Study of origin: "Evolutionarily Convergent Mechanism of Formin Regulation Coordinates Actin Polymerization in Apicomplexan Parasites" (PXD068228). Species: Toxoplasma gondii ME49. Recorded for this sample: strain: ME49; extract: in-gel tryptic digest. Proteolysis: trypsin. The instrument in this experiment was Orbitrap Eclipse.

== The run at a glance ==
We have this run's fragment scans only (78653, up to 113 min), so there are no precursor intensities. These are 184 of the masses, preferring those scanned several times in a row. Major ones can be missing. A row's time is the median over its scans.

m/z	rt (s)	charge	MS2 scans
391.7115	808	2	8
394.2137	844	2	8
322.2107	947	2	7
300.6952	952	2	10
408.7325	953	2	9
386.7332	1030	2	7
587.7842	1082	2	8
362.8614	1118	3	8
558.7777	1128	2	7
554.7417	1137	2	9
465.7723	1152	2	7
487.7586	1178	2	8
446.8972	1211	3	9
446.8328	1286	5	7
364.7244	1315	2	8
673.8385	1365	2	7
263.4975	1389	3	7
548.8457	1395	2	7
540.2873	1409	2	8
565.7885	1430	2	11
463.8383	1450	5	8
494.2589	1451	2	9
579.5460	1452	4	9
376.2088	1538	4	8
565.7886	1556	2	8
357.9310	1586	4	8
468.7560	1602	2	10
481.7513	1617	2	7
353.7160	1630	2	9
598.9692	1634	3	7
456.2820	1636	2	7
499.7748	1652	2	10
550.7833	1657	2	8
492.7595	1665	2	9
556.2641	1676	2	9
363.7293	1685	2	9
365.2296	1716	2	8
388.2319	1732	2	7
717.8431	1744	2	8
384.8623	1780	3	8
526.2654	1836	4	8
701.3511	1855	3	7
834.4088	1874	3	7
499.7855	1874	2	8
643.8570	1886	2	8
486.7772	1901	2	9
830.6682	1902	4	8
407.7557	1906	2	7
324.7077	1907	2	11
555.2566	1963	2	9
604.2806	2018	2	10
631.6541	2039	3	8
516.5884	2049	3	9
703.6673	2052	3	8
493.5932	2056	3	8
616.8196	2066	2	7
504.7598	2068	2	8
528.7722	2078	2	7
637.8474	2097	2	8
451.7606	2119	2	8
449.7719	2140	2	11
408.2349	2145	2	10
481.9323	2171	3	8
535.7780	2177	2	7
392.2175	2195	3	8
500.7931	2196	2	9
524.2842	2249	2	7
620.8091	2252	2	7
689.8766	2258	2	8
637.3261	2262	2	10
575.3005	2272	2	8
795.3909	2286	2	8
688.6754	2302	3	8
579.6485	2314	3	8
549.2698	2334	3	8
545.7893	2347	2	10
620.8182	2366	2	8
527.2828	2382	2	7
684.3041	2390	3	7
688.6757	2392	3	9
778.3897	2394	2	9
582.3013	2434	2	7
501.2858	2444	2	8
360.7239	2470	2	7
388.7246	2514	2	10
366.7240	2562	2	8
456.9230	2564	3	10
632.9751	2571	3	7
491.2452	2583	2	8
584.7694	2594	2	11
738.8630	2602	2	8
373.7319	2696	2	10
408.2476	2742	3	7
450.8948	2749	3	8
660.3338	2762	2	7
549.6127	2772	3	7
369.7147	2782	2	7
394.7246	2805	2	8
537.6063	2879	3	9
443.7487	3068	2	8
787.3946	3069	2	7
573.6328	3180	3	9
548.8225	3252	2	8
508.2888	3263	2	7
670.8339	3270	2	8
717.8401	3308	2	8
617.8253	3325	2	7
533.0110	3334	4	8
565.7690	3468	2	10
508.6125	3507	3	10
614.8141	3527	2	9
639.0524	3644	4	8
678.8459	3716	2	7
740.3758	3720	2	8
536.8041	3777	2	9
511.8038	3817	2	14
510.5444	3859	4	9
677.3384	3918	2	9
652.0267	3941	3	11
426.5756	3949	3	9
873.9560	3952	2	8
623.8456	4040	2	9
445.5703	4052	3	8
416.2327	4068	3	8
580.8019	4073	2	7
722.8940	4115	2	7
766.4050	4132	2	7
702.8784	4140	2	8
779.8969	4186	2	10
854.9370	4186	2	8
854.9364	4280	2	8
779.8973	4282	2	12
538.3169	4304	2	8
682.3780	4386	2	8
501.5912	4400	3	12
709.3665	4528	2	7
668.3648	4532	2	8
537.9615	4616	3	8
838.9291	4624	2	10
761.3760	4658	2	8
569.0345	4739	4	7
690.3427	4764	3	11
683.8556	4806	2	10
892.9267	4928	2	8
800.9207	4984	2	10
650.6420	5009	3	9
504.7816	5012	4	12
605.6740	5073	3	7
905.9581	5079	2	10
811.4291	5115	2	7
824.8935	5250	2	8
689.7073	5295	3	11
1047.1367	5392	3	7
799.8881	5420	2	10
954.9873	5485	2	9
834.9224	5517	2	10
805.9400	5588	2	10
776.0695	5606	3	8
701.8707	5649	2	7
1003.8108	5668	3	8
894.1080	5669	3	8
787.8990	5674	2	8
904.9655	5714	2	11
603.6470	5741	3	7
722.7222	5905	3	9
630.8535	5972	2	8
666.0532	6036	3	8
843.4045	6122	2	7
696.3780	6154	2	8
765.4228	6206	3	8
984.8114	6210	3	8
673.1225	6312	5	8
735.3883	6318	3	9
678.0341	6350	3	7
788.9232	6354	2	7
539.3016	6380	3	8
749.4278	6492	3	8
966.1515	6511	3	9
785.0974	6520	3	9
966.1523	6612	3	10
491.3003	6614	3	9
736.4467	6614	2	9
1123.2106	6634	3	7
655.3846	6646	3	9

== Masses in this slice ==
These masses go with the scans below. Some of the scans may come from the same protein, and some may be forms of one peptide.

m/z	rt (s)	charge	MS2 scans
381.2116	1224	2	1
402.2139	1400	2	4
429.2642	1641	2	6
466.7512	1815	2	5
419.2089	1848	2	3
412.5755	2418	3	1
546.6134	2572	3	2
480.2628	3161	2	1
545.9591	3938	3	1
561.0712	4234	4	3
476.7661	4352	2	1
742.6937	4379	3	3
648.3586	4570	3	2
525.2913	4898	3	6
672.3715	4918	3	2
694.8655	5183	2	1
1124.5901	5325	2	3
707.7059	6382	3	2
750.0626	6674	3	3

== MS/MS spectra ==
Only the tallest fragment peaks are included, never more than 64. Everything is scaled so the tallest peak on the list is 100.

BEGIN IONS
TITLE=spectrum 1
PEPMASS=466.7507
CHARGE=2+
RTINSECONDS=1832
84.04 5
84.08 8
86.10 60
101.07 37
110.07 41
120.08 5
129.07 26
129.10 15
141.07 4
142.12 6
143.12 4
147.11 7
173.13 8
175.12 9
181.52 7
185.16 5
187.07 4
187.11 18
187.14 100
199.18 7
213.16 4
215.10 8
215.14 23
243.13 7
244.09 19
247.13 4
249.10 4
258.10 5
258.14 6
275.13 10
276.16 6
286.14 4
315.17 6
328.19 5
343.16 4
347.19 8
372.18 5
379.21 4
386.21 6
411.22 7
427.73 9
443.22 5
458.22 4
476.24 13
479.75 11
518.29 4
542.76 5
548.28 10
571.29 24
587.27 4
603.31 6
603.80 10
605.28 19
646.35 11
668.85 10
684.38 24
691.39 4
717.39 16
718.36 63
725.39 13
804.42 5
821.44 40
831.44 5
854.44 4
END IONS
Peptide: TLLEEAEK
Confidence: 0.99
Protein: Mitochondrial association factor 1 form b0 (MAF1b0, A0A140H545) (or a close relative)
Fragment annotation:
m/z 147.11: y1+
m/z 276.16: y2+
m/z 347.19: y3+
m/z 476.24: y4+
m/z 605.28: y5+
m/z 718.36: y6+
m/z 831.44: y7+
m/z 215.14: b2+
m/z 129.10: y1-H2O+
m/z 258.14: y2-H2O+
m/z 458.22: y4-H2O+
m/z 587.27: y5-H2O+
m/z 187.14: a2+
m/z 372.18: int LEE
m/z 443.22: int LEEA
m/z 84.04: Imm-E-H2O
m/z 84.08: Imm-K-NH3
m/z 86.10: Imm-L/I
Likely also present: LTVDDHAQETLR, 3+, precursor 466.57. Ions: y1+ 175.12, y4+ 518.29, y5+ 646.35, y6+ 717.39, y7+ 854.44

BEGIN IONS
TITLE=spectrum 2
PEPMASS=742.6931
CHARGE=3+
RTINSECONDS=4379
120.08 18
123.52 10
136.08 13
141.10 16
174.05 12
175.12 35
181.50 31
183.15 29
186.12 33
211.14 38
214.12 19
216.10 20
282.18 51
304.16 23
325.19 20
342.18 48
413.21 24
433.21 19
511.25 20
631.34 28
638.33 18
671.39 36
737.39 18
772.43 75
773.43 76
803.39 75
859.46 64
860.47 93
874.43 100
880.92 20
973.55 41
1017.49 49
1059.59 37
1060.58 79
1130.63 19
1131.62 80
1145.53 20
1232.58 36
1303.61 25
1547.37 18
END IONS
Peptide: NVQAPAGLADASQEAGDVVEER
Confidence: 0.90
Protein: a variant or close relative of Mitochondrial association factor 1 form b0 (MAF1b0, A0A140H545)
Fragment annotation:
m/z 175.12: y1+
m/z 304.16: y2+
m/z 433.21: y3+
m/z 631.34: y5+
m/z 803.39: y7+
m/z 874.43: y8+
m/z 214.12: b2+
m/z 342.18: b3+
m/z 413.21: b4+
m/z 638.33: b7+
m/z 186.12: a2+

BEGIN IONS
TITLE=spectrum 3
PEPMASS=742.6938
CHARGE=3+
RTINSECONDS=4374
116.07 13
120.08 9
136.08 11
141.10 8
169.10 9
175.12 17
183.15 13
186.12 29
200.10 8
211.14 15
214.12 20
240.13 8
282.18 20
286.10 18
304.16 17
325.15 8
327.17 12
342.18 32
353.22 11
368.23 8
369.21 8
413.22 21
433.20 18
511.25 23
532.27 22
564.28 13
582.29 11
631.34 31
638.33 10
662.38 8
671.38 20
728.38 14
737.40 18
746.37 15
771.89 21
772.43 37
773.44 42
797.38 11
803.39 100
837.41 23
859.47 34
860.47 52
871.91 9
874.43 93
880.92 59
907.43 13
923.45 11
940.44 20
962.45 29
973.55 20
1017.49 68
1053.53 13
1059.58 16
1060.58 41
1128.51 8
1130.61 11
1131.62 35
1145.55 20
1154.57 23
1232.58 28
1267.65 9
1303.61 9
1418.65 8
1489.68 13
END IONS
Same precursor as scan 2 and at about the same time. The peaks in common include that scan's b4+, b7+, y1+, y2+, y3+, y5+, y7+ and y8+.
Peptide: NVQAPAGLADASQEAGDVVEER
Confidence: 0.99
Protein: a variant or close relative of Mitochondrial association factor 1 form b0 (MAF1b0, A0A140H545)
Fragment annotation:
m/z 175.12: y1+
m/z 304.16: y2+
m/z 433.20: y3+
m/z 532.27: y4+
m/z 631.34: y5+
m/z 746.37: y6+
m/z 803.39: y7+
m/z 874.43: y8+
m/z 907.43: y18++
m/z 214.12: b2+
m/z 342.18: b3+
m/z 413.22: b4+
m/z 638.33: b7+
m/z 325.15: b3-NH3+
m/z 564.28: b6-NH3+
m/z 186.12: a2+
Likely also present: AAPLASLSPAASALSR, 2+, precursor 741.92. Ions: b3+ 240.13, b4+ 353.22, y8+ 772.43, y9+ 859.47, y11+ 1059.58, y12+ 1130.61

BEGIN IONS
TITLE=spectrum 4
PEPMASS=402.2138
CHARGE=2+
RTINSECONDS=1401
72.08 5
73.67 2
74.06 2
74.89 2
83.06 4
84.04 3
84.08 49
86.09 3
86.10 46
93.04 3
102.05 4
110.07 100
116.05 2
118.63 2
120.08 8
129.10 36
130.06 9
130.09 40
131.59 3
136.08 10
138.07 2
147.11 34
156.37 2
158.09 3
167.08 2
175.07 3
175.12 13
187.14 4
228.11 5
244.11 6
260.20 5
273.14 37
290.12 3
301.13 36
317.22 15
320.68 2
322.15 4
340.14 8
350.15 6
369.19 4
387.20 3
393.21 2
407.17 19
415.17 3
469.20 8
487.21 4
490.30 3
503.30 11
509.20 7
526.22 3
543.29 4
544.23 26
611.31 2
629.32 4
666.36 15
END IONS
Peptide: not identified

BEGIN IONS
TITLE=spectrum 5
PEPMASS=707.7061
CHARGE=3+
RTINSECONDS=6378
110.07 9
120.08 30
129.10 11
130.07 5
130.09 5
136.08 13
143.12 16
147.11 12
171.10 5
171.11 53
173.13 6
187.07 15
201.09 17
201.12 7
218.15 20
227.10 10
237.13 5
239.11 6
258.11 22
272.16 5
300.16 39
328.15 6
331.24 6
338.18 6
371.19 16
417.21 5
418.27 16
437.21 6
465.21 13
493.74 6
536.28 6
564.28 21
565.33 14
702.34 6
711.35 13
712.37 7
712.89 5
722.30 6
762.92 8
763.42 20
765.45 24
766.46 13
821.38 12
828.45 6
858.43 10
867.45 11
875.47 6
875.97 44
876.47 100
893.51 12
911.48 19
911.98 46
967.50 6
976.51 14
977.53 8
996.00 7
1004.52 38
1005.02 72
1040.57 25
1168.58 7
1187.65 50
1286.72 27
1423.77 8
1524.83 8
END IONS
Peptide: LGEAPETHVFFQSLFSLAK
Confidence: 0.99
Protein: CRAL/TRIO domain protein (TGME49_282170, S8GEX7)
Fragment annotation:
m/z 147.11: y1+
m/z 218.15: y2+
m/z 331.24: y3+
m/z 418.27: y4+
m/z 565.33: y5+
m/z 765.45: y7+
m/z 893.51: y8+
m/z 1040.57: y9+
m/z 1187.65: y10+
m/z 1286.72: y11+
m/z 1423.77: y12+
m/z 1524.83: y13+
m/z 762.92: y13++
m/z 875.97: y15++
m/z 911.48: y16++
m/z 1004.52: y18++
m/z 171.11: b2+
m/z 300.16: b3+
m/z 371.19: b4+
m/z 129.10: y1-H2O+
m/z 130.09: y1-NH3+
m/z 201.12: y2-NH3+
m/z 867.45: y15-NH3++
m/z 967.50: y17-NH3++
m/z 996.00: y18-NH3++
m/z 143.12: a2+
m/z 272.16: a3+
m/z 187.07: int GE
m/z 201.09: int EA
m/z 227.10: int PE
m/z 237.13: int HV
m/z 239.11: int TH
m/z 258.11: int GEA
m/z 328.15: int PET
m/z 338.18: int THV
m/z 465.21: int PETH
m/z 564.28: int PETHV
m/z 110.07: Imm-H
m/z 120.08: Imm-F
m/z 1005.02: y18++ isotope

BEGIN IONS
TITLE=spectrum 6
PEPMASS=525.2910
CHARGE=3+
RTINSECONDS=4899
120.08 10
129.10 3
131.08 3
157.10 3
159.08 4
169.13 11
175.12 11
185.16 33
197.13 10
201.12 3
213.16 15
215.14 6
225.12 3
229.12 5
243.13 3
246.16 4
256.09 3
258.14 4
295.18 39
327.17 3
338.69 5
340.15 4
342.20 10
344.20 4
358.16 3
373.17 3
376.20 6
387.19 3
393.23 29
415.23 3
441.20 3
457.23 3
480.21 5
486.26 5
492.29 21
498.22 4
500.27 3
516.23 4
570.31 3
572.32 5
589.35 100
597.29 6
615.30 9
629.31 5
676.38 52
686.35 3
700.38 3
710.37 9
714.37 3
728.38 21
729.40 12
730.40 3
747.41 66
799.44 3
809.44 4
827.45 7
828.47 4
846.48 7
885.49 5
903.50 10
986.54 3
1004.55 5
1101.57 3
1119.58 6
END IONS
Peptide: LVELDTGVASPVFAR
Confidence: 0.99
Protein: Mitochondrial association factor 1 form b0 (MAF1b0, A0A140H545) (or a close relative)
Fragment annotation:
m/z 175.12: y1+
m/z 246.16: y2+
m/z 393.23: y3+
m/z 492.29: y4+
m/z 589.35: y5+
m/z 295.18: y5++
m/z 676.38: y6+
m/z 338.69: y6++
m/z 747.41: y7+
m/z 846.48: y8+
m/z 903.50: y9+
m/z 1004.55: y10+
m/z 1119.58: y11+
m/z 213.16: b2+
m/z 342.20: b3+
m/z 570.31: b5+
m/z 728.38: b7+
m/z 827.45: b8+
m/z 376.20: y3-NH3+
m/z 572.32: y5-NH3+
m/z 729.40: y7-H2O+
m/z 730.40: y7-NH3+
m/z 828.47: y8-H2O+
m/z 415.23: y8-NH3++
m/z 885.49: y9-H2O+
m/z 986.54: y10-H2O+
m/z 1101.57: y11-H2O+
m/z 710.37: b7-H2O+
m/z 809.44: b8-H2O+
m/z 185.16: a2+
m/z 700.38: a7+
m/z 129.10: int GV-CO
m/z 131.08: int TG-CO
m/z 157.10: int GV
m/z 159.08: int TG
m/z 169.13: int PV-CO
m/z 197.13: int PV
m/z 201.12: int VE-CO
m/z 215.14: int EL-CO
m/z 225.12: int EL-H2O
m/z 229.12: int VE
m/z 243.13: int EL
m/z 258.14: int TGV
m/z 340.15: int ELD-H2O
m/z 344.20: int PVF
m/z 358.16: int ELD
m/z 373.17: int DTGV
m/z 387.19: int LDTG
m/z 457.23: int VELD
m/z 120.08: Imm-F

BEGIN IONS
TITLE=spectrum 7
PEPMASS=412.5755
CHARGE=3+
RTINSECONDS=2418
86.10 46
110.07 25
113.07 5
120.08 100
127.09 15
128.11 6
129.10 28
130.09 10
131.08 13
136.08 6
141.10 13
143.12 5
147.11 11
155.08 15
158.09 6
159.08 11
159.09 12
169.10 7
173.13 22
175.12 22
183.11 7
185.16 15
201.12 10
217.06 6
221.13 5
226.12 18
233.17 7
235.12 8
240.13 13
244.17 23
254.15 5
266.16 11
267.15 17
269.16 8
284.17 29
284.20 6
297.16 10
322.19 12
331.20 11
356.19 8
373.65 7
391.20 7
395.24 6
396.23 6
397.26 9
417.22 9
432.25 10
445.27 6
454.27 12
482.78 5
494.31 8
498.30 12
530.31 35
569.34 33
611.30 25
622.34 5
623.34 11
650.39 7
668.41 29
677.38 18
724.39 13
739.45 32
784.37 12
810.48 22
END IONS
Peptide: ASLGPAAVATLHK
Confidence: 0.99
Protein: CRAL/TRIO domain protein (TGME49_282170, S8GEX7)
Fragment annotation:
m/z 147.11: y1+
m/z 284.17: y2+
m/z 397.26: y3+
m/z 498.30: y4+
m/z 569.34: y5+
m/z 668.41: y6+
m/z 739.45: y7+
m/z 810.48: y8+
m/z 454.27: y9++
m/z 482.78: y10++
m/z 322.19: y10+++
m/z 159.08: b2+
m/z 129.10: y1-H2O+
m/z 130.09: y1-NH3+
m/z 266.16: y2-H2O+
m/z 650.39: y6-H2O+
m/z 254.15: b3-H2O+
m/z 131.08: a2+
m/z 244.17: a3+
m/z 226.12: int GPA
m/z 240.13: int PAA
m/z 297.16: int GPAA
m/z 86.10: Imm-L/I
m/z 110.07: Imm-H

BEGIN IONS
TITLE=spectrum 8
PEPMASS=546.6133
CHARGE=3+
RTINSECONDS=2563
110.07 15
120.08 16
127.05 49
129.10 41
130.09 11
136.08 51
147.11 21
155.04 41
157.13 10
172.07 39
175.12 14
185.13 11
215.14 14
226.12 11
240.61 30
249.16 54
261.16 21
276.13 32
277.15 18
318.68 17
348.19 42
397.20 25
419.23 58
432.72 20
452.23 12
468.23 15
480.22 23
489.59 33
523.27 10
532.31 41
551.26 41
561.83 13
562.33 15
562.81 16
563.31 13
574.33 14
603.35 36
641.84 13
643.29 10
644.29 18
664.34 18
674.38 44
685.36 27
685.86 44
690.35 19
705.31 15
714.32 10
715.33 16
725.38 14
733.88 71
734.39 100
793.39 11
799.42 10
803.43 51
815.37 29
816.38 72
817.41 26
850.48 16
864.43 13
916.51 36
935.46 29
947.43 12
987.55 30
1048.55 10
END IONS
Peptide: GNPSSAHAIEAALASNK
Confidence: 0.99
Protein: CRAL/TRIO domain protein (TGME49_282170, S8GEX7)
Fragment annotation:
m/z 147.11: y1+
m/z 261.16: y2+
m/z 348.19: y3+
m/z 419.23: y4+
m/z 532.31: y5+
m/z 603.35: y6+
m/z 674.38: y7+
m/z 803.43: y8+
m/z 916.51: y9+
m/z 987.55: y10+
m/z 562.81: y11++
m/z 641.84: y13++
m/z 685.36: y14++
m/z 733.88: y15++
m/z 489.59: y15+++
m/z 172.07: b2+
m/z 129.10: y1-H2O+
m/z 130.09: y1-NH3+
m/z 725.38: y15-NH3++
m/z 155.04: b2-NH3+
m/z 947.43: b10-NH3+
m/z 480.22: int PSSAH
m/z 551.26: int PSSAHA
m/z 110.07: Imm-H
m/z 685.86: y14++ isotope
m/z 734.39: y15++ isotope

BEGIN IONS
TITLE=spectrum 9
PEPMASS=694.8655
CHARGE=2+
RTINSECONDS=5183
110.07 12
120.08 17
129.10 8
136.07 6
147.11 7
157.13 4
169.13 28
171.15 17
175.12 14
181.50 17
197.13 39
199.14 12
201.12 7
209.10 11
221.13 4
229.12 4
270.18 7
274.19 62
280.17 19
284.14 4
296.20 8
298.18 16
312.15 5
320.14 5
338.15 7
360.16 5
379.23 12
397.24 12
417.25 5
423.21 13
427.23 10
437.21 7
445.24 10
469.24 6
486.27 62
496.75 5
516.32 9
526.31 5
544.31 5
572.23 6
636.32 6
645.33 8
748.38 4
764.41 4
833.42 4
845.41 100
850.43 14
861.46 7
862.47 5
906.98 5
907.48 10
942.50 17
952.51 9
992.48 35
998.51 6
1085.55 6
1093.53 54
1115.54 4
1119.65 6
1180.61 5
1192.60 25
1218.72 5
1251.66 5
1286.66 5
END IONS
Peptide: VPVTFPFDPDVR
Confidence: 0.99
Protein: Uncharacterized protein (TGME49_233430, S8EZ76)
Fragment annotation:
m/z 175.12: y1+
m/z 274.19: y2+
m/z 486.27: y4+
m/z 845.41: y7+
m/z 423.21: y7++
m/z 992.48: y8+
m/z 496.75: y8++
m/z 1093.53: y9+
m/z 1192.60: y10+
m/z 645.33: y11++
m/z 197.13: b2+
m/z 296.20: b3+
m/z 397.24: b4+
m/z 544.31: b5+
m/z 1115.54: b10+
m/z 469.24: y4-NH3+
m/z 636.32: y11-H2O++
m/z 379.23: b4-H2O+
m/z 526.31: b5-H2O+
m/z 169.13: a2+
m/z 516.32: a5+
m/z 201.12: int VT
m/z 280.17: int PVT-H2O
m/z 298.18: int PVT
m/z 312.15: int PDV
m/z 360.16: int PFD
m/z 445.24: int PVTF
m/z 572.23: int PFDPD
m/z 120.08: Imm-F

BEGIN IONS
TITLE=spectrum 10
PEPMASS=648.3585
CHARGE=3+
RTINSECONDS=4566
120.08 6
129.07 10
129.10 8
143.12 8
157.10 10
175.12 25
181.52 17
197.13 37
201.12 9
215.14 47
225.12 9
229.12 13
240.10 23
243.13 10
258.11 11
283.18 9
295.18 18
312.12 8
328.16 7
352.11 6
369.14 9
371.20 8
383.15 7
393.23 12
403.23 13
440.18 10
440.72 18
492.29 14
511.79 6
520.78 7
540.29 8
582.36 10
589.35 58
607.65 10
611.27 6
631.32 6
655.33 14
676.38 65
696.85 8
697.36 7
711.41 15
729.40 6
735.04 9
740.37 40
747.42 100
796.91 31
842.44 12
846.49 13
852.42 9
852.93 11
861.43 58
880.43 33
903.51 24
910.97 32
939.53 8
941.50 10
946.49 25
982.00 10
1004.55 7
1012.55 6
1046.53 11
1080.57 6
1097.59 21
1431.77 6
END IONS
Relative to scan 6, the neutral mass is about 369.20 Da heavier. The peaks in common include that scan's y4+, y5+, y5++, y6+, y7+, y8+, y9+ and y10+. Moved by the same mass: scan 6's b2+ to 582.36 (b6+ here), b3+ to 711.41 (b7+ here), b5+ to 939.53 (b9+ here), b7+ to 1097.59 (b11+ here).
Peptide: SPGKLVELDTGVASPVFAR
Confidence: 0.99
Protein: Mitochondrial association factor 1 form b0 (MAF1b0, A0A140H545) (or a close relative)
Fragment annotation:
m/z 175.12: y1+
m/z 393.23: y3+
m/z 492.29: y4+
m/z 589.35: y5+
m/z 295.18: y5++
m/z 676.38: y6+
m/z 747.42: y7+
m/z 846.49: y8+
m/z 903.51: y9+
m/z 1004.55: y10+
m/z 582.36: b6+
m/z 711.41: b7+
m/z 939.53: b9+
m/z 520.78: b10++
m/z 1097.59: b11+
m/z 729.40: y7-H2O+
m/z 1080.57: b11-NH3+
m/z 540.29: b11-H2O++
m/z 157.10: a2+
m/z 283.18: int PGK
m/z 120.08: Imm-F

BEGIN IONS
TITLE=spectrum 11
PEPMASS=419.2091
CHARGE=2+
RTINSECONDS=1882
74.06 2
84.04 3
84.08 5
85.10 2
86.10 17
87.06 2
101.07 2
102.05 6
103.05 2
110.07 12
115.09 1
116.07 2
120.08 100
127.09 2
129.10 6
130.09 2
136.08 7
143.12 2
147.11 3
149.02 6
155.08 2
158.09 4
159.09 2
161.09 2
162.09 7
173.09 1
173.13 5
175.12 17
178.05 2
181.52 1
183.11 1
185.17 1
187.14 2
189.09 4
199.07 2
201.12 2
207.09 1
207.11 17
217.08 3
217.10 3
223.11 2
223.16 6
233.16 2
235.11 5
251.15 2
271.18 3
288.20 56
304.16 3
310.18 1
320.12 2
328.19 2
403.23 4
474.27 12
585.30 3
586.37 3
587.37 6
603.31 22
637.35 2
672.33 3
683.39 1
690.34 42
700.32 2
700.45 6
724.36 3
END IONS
Peptide: FSEADLR
Confidence: 0.99
Protein: CRAL/TRIO domain protein (TGME49_282170, S8GEX7)
Fragment annotation:
m/z 175.12: y1+
m/z 288.20: y2+
m/z 403.23: y3+
m/z 474.27: y4+
m/z 603.31: y5+
m/z 690.34: y6+
m/z 235.11: b2+
m/z 158.09: y1-NH3+
m/z 271.18: y2-NH3+
m/z 585.30: y5-H2O+
m/z 672.33: y6-H2O+
m/z 217.10: b2-H2O+
m/z 207.11: a2+
m/z 189.09: int SE-CO
m/z 199.07: int SE-H2O
m/z 217.08: int SE
m/z 84.04: Imm-E-H2O
m/z 86.10: Imm-L/I
m/z 102.05: Imm-E
m/z 120.08: Imm-F

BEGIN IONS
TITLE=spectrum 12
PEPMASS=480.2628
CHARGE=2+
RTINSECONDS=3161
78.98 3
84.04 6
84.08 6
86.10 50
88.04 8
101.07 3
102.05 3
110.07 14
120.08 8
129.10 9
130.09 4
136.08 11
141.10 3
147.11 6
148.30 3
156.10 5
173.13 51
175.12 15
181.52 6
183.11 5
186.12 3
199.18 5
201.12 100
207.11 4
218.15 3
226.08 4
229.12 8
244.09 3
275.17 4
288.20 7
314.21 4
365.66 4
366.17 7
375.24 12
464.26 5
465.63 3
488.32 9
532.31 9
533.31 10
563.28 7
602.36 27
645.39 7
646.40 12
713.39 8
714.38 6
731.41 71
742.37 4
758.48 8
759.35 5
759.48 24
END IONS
Peptide: DIENLSIR
Confidence: 0.99
Protein: Uncharacterized protein (TGME49_233430, S8EZ76)
Fragment annotation:
m/z 175.12: y1+
m/z 288.20: y2+
m/z 375.24: y3+
m/z 488.32: y4+
m/z 602.36: y5+
m/z 731.41: y6+
m/z 229.12: b2+
m/z 713.39: y6-H2O+
m/z 714.38: y6-NH3+
m/z 88.04: a1+
m/z 201.12: a2+
m/z 226.08: int EN-H2O
m/z 244.09: int EN
m/z 84.04: Imm-E-H2O
m/z 86.10: Imm-L/I
m/z 102.05: Imm-E
Likely also present: TVLLGSIGAK, 2+, precursor 479.80. Ions: y1+ 147.11, y2+ 218.15, y3+ 275.17, b3+ 314.21, y6+ 532.31, y8+ 758.48

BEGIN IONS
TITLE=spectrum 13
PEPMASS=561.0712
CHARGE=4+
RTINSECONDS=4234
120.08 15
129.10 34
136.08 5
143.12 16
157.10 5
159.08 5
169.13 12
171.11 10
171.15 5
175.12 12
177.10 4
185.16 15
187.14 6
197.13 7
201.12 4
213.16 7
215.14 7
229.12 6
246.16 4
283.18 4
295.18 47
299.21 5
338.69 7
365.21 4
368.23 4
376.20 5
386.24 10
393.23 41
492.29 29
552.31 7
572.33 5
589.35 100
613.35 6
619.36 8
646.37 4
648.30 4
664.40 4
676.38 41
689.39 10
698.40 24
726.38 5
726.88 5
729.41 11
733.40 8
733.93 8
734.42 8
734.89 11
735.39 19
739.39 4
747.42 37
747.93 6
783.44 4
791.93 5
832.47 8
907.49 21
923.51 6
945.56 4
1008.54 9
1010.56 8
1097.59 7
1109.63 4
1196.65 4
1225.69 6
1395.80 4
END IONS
Compared with scan 10, this peptide measures about 298.20 Da heavier. Shared peaks include scan 10's y1+, y3+, y4+, y5+, y5++, y6+ and y7+. Moved by the same mass: scan 10's b11+ to 1395.80 (b14+ here).
Peptide: AVKSPGKLVELDTGVASPVFAR
Confidence: 0.99
Protein: Mitochondrial association factor 1 form b0 (MAF1b0, A0A140H545) (or a close relative)
Fragment annotation:
m/z 175.12: y1+
m/z 246.16: y2+
m/z 393.23: y3+
m/z 492.29: y4+
m/z 589.35: y5+
m/z 295.18: y5++
m/z 676.38: y6+
m/z 338.69: y6++
m/z 747.42: y7+
m/z 171.11: b2+
m/z 299.21: b3+
m/z 386.24: b4+
m/z 619.36: b12++
m/z 1395.80: b14+
m/z 698.40: b14++
m/z 747.93: b15++
m/z 783.44: b16++
m/z 376.20: y3-NH3+
m/z 572.33: y5-NH3+
m/z 729.41: y7-H2O+
m/z 365.21: y7-H2O++
m/z 368.23: b4-H2O+
m/z 689.39: b14-H2O++
m/z 143.12: a2+
m/z 129.10: int GV-CO
m/z 157.10: int GV
m/z 159.08: int TG
m/z 169.13: int PV-CO
m/z 185.16: int LV-CO
m/z 197.13: int PV
m/z 201.12: int VE-CO
m/z 213.16: int LV
m/z 229.12: int VE
m/z 283.18: int PGK
m/z 120.08: Imm-F

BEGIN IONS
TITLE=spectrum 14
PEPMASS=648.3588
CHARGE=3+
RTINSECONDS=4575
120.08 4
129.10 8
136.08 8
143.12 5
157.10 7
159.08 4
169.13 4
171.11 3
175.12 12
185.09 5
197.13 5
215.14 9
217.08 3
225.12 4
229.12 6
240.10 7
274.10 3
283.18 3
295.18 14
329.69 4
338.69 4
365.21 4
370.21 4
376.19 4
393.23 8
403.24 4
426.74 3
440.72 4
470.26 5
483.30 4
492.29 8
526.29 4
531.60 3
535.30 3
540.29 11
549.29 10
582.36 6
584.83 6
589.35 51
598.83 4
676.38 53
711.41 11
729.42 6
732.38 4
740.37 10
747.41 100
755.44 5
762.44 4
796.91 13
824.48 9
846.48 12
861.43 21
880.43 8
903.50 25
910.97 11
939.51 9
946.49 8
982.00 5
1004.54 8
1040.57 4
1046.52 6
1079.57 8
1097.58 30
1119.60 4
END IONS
The same precursor as scan 10 and at about the same time. Shared peaks include that scan's y4+, y5+, y5++, y6+, y7+, y8+, y9+ and y10+.
Peptide: SPGKLVELDTGVASPVFAR
Confidence: 0.99
Protein: Mitochondrial association factor 1 form b0 (MAF1b0, A0A140H545) (or a close relative)
Fragment annotation:
m/z 175.12: y1+
m/z 393.23: y3+
m/z 492.29: y4+
m/z 589.35: y5+
m/z 295.18: y5++
m/z 676.38: y6+
m/z 338.69: y6++
m/z 747.41: y7+
m/z 846.48: y8+
m/z 903.50: y9+
m/z 1004.54: y10+
m/z 185.09: b2+
m/z 370.21: b4+
m/z 483.30: b5+
m/z 582.36: b6+
m/z 711.41: b7+
m/z 824.48: b8+
m/z 939.51: b9+
m/z 470.26: b9++
m/z 1040.57: b10+
m/z 1097.58: b11+
m/z 549.29: b11++
m/z 598.83: b12++
m/z 376.19: y3-NH3+
m/z 329.69: y6-H2O++
m/z 365.21: y7-H2O++
m/z 1079.57: b11-H2O+
m/z 540.29: b11-H2O++
m/z 157.10: a2+
m/z 143.12: int VA-CO
m/z 159.08: int TG
m/z 169.13: int PV-CO
m/z 171.11: int VA
m/z 197.13: int PV
m/z 217.08: int DT
m/z 229.12: int VE
m/z 274.10: int DTG
m/z 283.18: int PGK
m/z 120.08: Imm-F

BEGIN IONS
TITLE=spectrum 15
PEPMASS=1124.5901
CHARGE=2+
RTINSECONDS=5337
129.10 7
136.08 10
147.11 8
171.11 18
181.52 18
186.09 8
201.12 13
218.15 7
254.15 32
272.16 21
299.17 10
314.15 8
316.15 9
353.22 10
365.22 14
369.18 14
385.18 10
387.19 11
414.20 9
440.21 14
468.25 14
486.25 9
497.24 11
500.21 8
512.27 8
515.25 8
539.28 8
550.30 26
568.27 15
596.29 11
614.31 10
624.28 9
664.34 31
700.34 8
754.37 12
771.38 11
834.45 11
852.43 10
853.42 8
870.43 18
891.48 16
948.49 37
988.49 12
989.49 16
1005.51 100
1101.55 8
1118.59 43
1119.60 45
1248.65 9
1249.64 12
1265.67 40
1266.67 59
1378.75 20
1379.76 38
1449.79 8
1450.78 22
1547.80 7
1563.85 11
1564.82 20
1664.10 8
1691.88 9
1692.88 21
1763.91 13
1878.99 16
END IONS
Peptide: VATVDAGANALFIGGGGLNGQFAK
Confidence: 0.99
Protein: Mitochondrial association factor 1 form b0 (MAF1b0, A0A140H545) (or a close relative)
Fragment annotation:
m/z 147.11: y1+
m/z 218.15: y2+
m/z 365.22: y3+
m/z 550.30: y5+
m/z 664.34: y6+
m/z 834.45: y8+
m/z 891.48: y9+
m/z 948.49: y10+
m/z 1005.51: y11+
m/z 1118.59: y12+
m/z 1265.67: y13+
m/z 1378.75: y14+
m/z 1449.79: y15+
m/z 1691.88: y18+
m/z 171.11: b2+
m/z 272.16: b3+
m/z 486.25: b5+
m/z 614.31: b7+
m/z 870.43: b10+
m/z 129.10: y1-H2O+
m/z 201.12: y2-NH3+
m/z 988.49: y11-NH3+
m/z 1248.65: y13-NH3+
m/z 254.15: b3-H2O+
m/z 353.22: b4-H2O+
m/z 468.25: b5-H2O+
m/z 539.28: b6-H2O+
m/z 852.43: b10-H2O+
m/z 853.42: b10-NH3+
m/z 186.09: int AN
m/z 299.17: int NAL
m/z 314.15: int AGAN
m/z 316.15: int TVD
m/z 387.19: int ATVD
m/z 1119.60: y12+ isotope
m/z 1249.64: y13-NH3+ isotope
m/z 1266.67: y13+ isotope

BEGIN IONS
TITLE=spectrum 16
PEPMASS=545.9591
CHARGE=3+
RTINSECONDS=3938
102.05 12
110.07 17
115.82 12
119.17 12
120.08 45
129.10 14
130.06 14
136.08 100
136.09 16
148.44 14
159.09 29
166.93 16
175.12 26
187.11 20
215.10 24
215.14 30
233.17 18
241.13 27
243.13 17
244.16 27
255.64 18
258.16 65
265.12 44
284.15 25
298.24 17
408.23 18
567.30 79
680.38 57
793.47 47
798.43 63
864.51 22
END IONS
Peptide: WVDVGNTALLGPHTR
Confidence: 0.90
Protein: Uncharacterized protein (TGME49_233430, S8EZ76)
Fragment annotation:
m/z 175.12: y1+
m/z 255.64: y4++
m/z 567.30: y5+
m/z 284.15: y5++
m/z 680.38: y6+
m/z 793.47: y7+
m/z 864.51: y8+
m/z 258.16: a2+
m/z 187.11: int VD-CO
m/z 215.10: int VD
m/z 110.07: Imm-H
m/z 159.09: Imm-W

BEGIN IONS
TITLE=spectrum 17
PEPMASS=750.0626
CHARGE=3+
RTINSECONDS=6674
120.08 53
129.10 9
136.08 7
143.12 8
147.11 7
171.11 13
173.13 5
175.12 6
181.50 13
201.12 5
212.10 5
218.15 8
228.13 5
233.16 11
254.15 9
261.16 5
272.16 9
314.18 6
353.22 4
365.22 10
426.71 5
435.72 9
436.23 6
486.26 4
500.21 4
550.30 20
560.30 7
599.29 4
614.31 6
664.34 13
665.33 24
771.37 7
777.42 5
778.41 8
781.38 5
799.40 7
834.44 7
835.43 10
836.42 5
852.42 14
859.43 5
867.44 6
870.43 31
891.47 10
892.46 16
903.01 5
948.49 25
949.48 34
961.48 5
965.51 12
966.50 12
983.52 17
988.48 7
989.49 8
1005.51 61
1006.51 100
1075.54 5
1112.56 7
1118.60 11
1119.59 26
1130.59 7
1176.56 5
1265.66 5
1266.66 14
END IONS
Same neutral mass as scan 15, at another charge, but 22 min later. Recurring here: scan 15's y5+, y6+, y8+, y9+, y10+, y11+, y12+ and y13+.
Peptide: VATVDAGANALFIGGGGLNGQFAK
Confidence: 0.99
Protein: Mitochondrial association factor 1 form b0 (MAF1b0, A0A140H545) (or a close relative)
Fragment annotation:
m/z 147.11: y1+
m/z 218.15: y2+
m/z 365.22: y3+
m/z 550.30: y5+
m/z 664.34: y6+
m/z 777.42: y7+
m/z 834.44: y8+
m/z 891.47: y9+
m/z 948.49: y10+
m/z 1005.51: y11+
m/z 1118.60: y12+
m/z 1265.66: y13+
m/z 171.11: b2+
m/z 272.16: b3+
m/z 486.26: b5+
m/z 614.31: b7+
m/z 799.40: b9+
m/z 870.43: b10+
m/z 983.52: b11+
m/z 1130.59: b12+
m/z 129.10: y1-H2O+
m/z 201.12: y2-NH3+
m/z 988.48: y11-NH3+
m/z 254.15: b3-H2O+
m/z 353.22: b4-H2O+
m/z 781.38: b9-H2O+
m/z 852.42: b10-H2O+
m/z 965.51: b11-H2O+
m/z 966.50: b11-NH3+
m/z 1112.56: b12-H2O+
m/z 143.12: a2+
m/z 228.13: int LN
m/z 233.16: int LF-CO
m/z 261.16: int LF
m/z 120.08: Imm-F
m/z 989.49: y11-NH3+ isotope

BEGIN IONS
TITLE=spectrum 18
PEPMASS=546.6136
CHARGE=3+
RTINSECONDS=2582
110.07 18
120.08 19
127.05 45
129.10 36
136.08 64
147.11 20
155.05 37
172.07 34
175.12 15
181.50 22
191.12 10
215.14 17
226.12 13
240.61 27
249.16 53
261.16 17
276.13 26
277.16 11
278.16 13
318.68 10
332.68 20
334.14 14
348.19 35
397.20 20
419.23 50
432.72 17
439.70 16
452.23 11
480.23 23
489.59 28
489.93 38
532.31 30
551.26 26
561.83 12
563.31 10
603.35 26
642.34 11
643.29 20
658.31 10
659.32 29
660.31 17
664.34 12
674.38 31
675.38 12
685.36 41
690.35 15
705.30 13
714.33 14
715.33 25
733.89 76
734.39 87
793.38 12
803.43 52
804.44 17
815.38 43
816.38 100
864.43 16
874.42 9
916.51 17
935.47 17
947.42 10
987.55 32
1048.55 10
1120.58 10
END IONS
Same precursor as scan 8 and at about the same time. Recurring here: scan 8's y6+, y7+, y8+, y9+, y10+, y14++, y15++ and y15+++.
Peptide: GNPSSAHAIEAALASNK
Confidence: 0.99
Protein: CRAL/TRIO domain protein (TGME49_282170, S8GEX7)
Fragment annotation:
m/z 147.11: y1+
m/z 261.16: y2+
m/z 348.19: y3+
m/z 419.23: y4+
m/z 532.31: y5+
m/z 603.35: y6+
m/z 674.38: y7+
m/z 803.43: y8+
m/z 916.51: y9+
m/z 987.55: y10+
m/z 685.36: y14++
m/z 733.89: y15++
m/z 489.59: y15+++
m/z 172.07: b2+
m/z 129.10: y1-H2O+
m/z 155.05: b2-NH3+
m/z 705.30: b8-NH3+
m/z 947.42: b10-NH3+
m/z 480.23: int PSSAH
m/z 551.26: int PSSAHA
m/z 110.07: Imm-H
m/z 489.93: y15+++ isotope
m/z 734.39: y15++ isotope

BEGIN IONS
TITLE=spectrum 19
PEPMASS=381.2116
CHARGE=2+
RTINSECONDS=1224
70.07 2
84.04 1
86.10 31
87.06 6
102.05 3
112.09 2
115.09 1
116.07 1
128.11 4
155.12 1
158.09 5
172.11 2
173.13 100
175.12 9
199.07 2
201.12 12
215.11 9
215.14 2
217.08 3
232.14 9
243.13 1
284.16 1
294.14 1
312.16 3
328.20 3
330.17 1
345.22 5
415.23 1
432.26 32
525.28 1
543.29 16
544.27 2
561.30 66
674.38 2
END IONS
Peptide: SLESIGR
Confidence: 0.99
Protein: Mitochondrial association factor 1 form b0 (MAF1b0, A0A140H545) (or a close relative)
Fragment annotation:
m/z 175.12: y1+
m/z 232.14: y2+
m/z 345.22: y3+
m/z 432.26: y4+
m/z 561.30: y5+
m/z 674.38: y6+
m/z 201.12: b2+
m/z 330.17: b3+
m/z 158.09: y1-NH3+
m/z 215.11: y2-NH3+
m/z 328.20: y3-NH3+
m/z 415.23: y4-NH3+
m/z 543.29: y5-H2O+
m/z 544.27: y5-NH3+
m/z 312.16: b3-H2O+
m/z 173.13: a2+
m/z 199.07: int ES-H2O
m/z 215.14: int LE-CO
m/z 217.08: int ES
m/z 243.13: int LE
m/z 84.04: Imm-E-H2O
m/z 86.10: Imm-L/I
m/z 102.05: Imm-E
m/z 112.09: Imm-R-NH3

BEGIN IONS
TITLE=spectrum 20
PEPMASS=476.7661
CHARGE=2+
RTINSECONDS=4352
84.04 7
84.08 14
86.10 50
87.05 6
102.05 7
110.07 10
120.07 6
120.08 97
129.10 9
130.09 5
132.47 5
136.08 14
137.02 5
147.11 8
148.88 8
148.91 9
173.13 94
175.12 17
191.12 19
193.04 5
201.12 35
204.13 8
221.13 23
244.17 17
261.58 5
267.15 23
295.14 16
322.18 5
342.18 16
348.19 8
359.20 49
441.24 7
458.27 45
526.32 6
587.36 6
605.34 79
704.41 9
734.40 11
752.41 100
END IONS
Peptide: SLFFVPSR
Confidence: 0.99
Protein: CRAL/TRIO domain protein (TGME49_282170, S8GEX7)
Fragment annotation:
m/z 175.12: y1+
m/z 359.20: y3+
m/z 458.27: y4+
m/z 605.34: y5+
m/z 752.41: y6+
m/z 201.12: b2+
m/z 348.19: b3+
m/z 342.18: y3-NH3+
m/z 221.13: y4-NH3++
m/z 734.40: y6-H2O+
m/z 173.13: a2+
m/z 267.15: int FF-CO
m/z 295.14: int FF
m/z 86.10: Imm-L/I
m/z 120.08: Imm-F

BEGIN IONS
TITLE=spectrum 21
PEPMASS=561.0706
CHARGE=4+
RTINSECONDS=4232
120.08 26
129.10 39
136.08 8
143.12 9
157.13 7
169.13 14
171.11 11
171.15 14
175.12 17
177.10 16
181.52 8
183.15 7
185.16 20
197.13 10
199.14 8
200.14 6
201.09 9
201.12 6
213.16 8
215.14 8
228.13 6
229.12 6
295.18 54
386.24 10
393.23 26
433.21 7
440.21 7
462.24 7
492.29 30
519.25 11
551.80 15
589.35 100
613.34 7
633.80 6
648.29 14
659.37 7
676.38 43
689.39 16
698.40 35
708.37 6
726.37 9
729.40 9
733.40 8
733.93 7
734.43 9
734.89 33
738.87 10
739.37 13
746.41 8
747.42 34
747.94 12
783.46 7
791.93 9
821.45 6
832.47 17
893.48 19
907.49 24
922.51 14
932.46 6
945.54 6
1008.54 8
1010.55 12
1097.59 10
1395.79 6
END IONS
The same precursor as scan 13 and at about the same time. The peaks in common include scan 13's b16++, y1+, y3+, y4+, y5+, y5++, y6+ and y7+.
Peptide: AVKSPGKLVELDTGVASPVFAR
Confidence: 0.90
Protein: Mitochondrial association factor 1 form b0 (MAF1b0, A0A140H545) (or a close relative)
Fragment annotation:
m/z 175.12: y1+
m/z 393.23: y3+
m/z 492.29: y4+
m/z 589.35: y5+
m/z 295.18: y5++
m/z 676.38: y6+
m/z 747.42: y7+
m/z 171.11: b2+
m/z 386.24: b4+
m/z 1395.79: b14+
m/z 698.40: b14++
m/z 747.94: b15++
m/z 783.46: b16++
m/z 729.40: y7-H2O+
m/z 689.39: b14-H2O++
m/z 143.12: a2+
m/z 169.13: int PV-CO
m/z 185.16: int LV-CO
m/z 197.13: int PV
m/z 201.12: int VE-CO
m/z 213.16: int LV
m/z 228.13: int GVA
m/z 229.12: int VE
m/z 120.08: Imm-F

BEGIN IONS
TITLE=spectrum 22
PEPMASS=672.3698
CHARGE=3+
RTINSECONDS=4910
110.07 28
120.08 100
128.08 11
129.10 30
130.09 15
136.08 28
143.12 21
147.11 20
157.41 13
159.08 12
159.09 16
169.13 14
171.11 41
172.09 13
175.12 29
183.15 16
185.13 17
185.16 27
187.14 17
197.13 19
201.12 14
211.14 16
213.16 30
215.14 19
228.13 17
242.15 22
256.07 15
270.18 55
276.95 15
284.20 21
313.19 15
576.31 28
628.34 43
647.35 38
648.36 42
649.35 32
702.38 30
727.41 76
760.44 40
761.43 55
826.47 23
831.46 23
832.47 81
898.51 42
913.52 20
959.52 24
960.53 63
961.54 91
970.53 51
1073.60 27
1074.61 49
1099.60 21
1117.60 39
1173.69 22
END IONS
Peptide: LPLNYTPVFGSVVSAHSVK
Confidence: 0.99
Protein: Uncharacterized protein (TGME49_233430, S8EZ76)
Fragment annotation:
m/z 147.11: y1+
m/z 628.34: y6+
m/z 727.41: y7+
m/z 826.47: y8+
m/z 913.52: y9+
m/z 970.53: y10+
m/z 1117.60: y11+
m/z 211.14: b2+
m/z 702.38: b6+
m/z 898.51: b8+
m/z 129.10: y1-H2O+
m/z 130.09: y1-NH3+
m/z 1099.60: y11-H2O+
m/z 648.36: y13-H2O++
m/z 183.15: a2+
m/z 110.07: Imm-H
m/z 120.08: Imm-F
m/z 136.08: Imm-Y

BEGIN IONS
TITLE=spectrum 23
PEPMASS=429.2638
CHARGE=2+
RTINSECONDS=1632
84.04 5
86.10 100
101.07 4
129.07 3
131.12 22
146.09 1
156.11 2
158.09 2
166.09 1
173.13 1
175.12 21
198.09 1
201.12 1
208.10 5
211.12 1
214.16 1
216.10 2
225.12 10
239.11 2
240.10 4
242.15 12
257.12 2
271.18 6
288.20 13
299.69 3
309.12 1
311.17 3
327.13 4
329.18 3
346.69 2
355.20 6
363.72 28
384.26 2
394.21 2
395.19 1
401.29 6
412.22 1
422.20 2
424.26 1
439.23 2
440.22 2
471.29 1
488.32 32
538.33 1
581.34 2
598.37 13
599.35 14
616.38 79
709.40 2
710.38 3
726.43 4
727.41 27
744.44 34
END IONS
Peptide: IQQSLLR
Confidence: 0.99
Protein: Mitochondrial association factor 1 form b0 (MAF1b0, A0A140H545) (or a close relative)
Fragment annotation:
m/z 175.12: y1+
m/z 288.20: y2+
m/z 401.29: y3+
m/z 488.32: y4+
m/z 616.38: y5+
m/z 744.44: y6+
m/z 242.15: b2+
m/z 158.09: y1-NH3+
m/z 271.18: y2-NH3+
m/z 384.26: y3-NH3+
m/z 471.29: y4-NH3+
m/z 598.37: y5-H2O+
m/z 599.35: y5-NH3+
m/z 299.69: y5-H2O++
m/z 726.43: y6-H2O+
m/z 727.41: y6-NH3+
m/z 363.72: y6-H2O++
m/z 225.12: b2-NH3+
m/z 439.23: b4-H2O+
m/z 440.22: b4-NH3+
m/z 214.16: a2+
m/z 173.13: int SL-CO
m/z 198.09: int QS-H2O
m/z 201.12: int SL
m/z 216.10: int QS
m/z 257.12: int QQ
m/z 311.17: int QSL-H2O
m/z 329.18: int QSL
m/z 84.04: Imm-Q-NH3
m/z 86.10: Imm-L/I
m/z 101.07: Imm-Q

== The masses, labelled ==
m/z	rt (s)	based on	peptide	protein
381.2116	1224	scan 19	SLESIGR	MAF1b0 (or a close relative)
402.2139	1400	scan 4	unknown	-
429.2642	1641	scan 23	IQQSLLR	MAF1b0 (or a close relative)
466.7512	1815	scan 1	TLLEEAEK	MAF1b0 (or a close relative)
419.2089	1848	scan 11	FSEADLR	CRAL/TRIO domain protein (S8GEX7)
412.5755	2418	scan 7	ASLGPAAVATLHK	CRAL/TRIO domain protein (S8GEX7)
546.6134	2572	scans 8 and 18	GNPSSAHAIEAALASNK	CRAL/TRIO domain protein (S8GEX7)
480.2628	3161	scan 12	DIENLSIR	Uncharacterized protein (S8EZ76)
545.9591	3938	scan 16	WVDVGNTALLGPHTR	Uncharacterized protein (S8EZ76)
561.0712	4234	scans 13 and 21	AVKSPGKLVELDTGVASPVFAR	MAF1b0 (or a close relative)
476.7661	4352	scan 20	SLFFVPSR	CRAL/TRIO domain protein (S8GEX7)
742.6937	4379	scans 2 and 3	NVQAPAGLADASQEAGDVVEER	a variant or close relative of MAF1b0
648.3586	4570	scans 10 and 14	SPGKLVELDTGVASPVFAR	MAF1b0 (or a close relative)
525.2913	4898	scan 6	LVELDTGVASPVFAR	MAF1b0 (or a close relative)
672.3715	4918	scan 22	LPLNYTPVFGSVVSAHSVK	Uncharacterized protein (S8EZ76)
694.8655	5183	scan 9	VPVTFPFDPDVR	Uncharacterized protein (S8EZ76)
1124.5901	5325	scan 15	VATVDAGANALFIGGGGLNGQFAK	MAF1b0 (or a close relative)
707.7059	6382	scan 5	LGEAPETHVFFQSLFSLAK	CRAL/TRIO domain protein (S8GEX7)
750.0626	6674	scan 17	VATVDAGANALFIGGGGLNGQFAK	MAF1b0 (or a close relative)

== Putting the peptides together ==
- Scans 1, 2, 3, 6, 10, 13, 14, 15, 17, 19, 21 and 23: 8 peptides of Mitochondrial association factor 1 form b0 (MAF1b0, A0A140H545) or of its close relatives.
- Scans 5, 7, 8, 11, 18 and 20: 5 peptides of CRAL/TRIO domain protein (TGME49_282170, S8GEX7). These scans cover residues 120-126, 208-220, 240-247, 283-299 and 345-363 of its 575 residues.
- Scans 9, 12, 16 and 22: 4 peptides of Uncharacterized protein (TGME49_233430, S8EZ76). These scans cover residues 1101-1119, 2566-2573, 2926-2937 and 2986-3000 of its 3806 residues.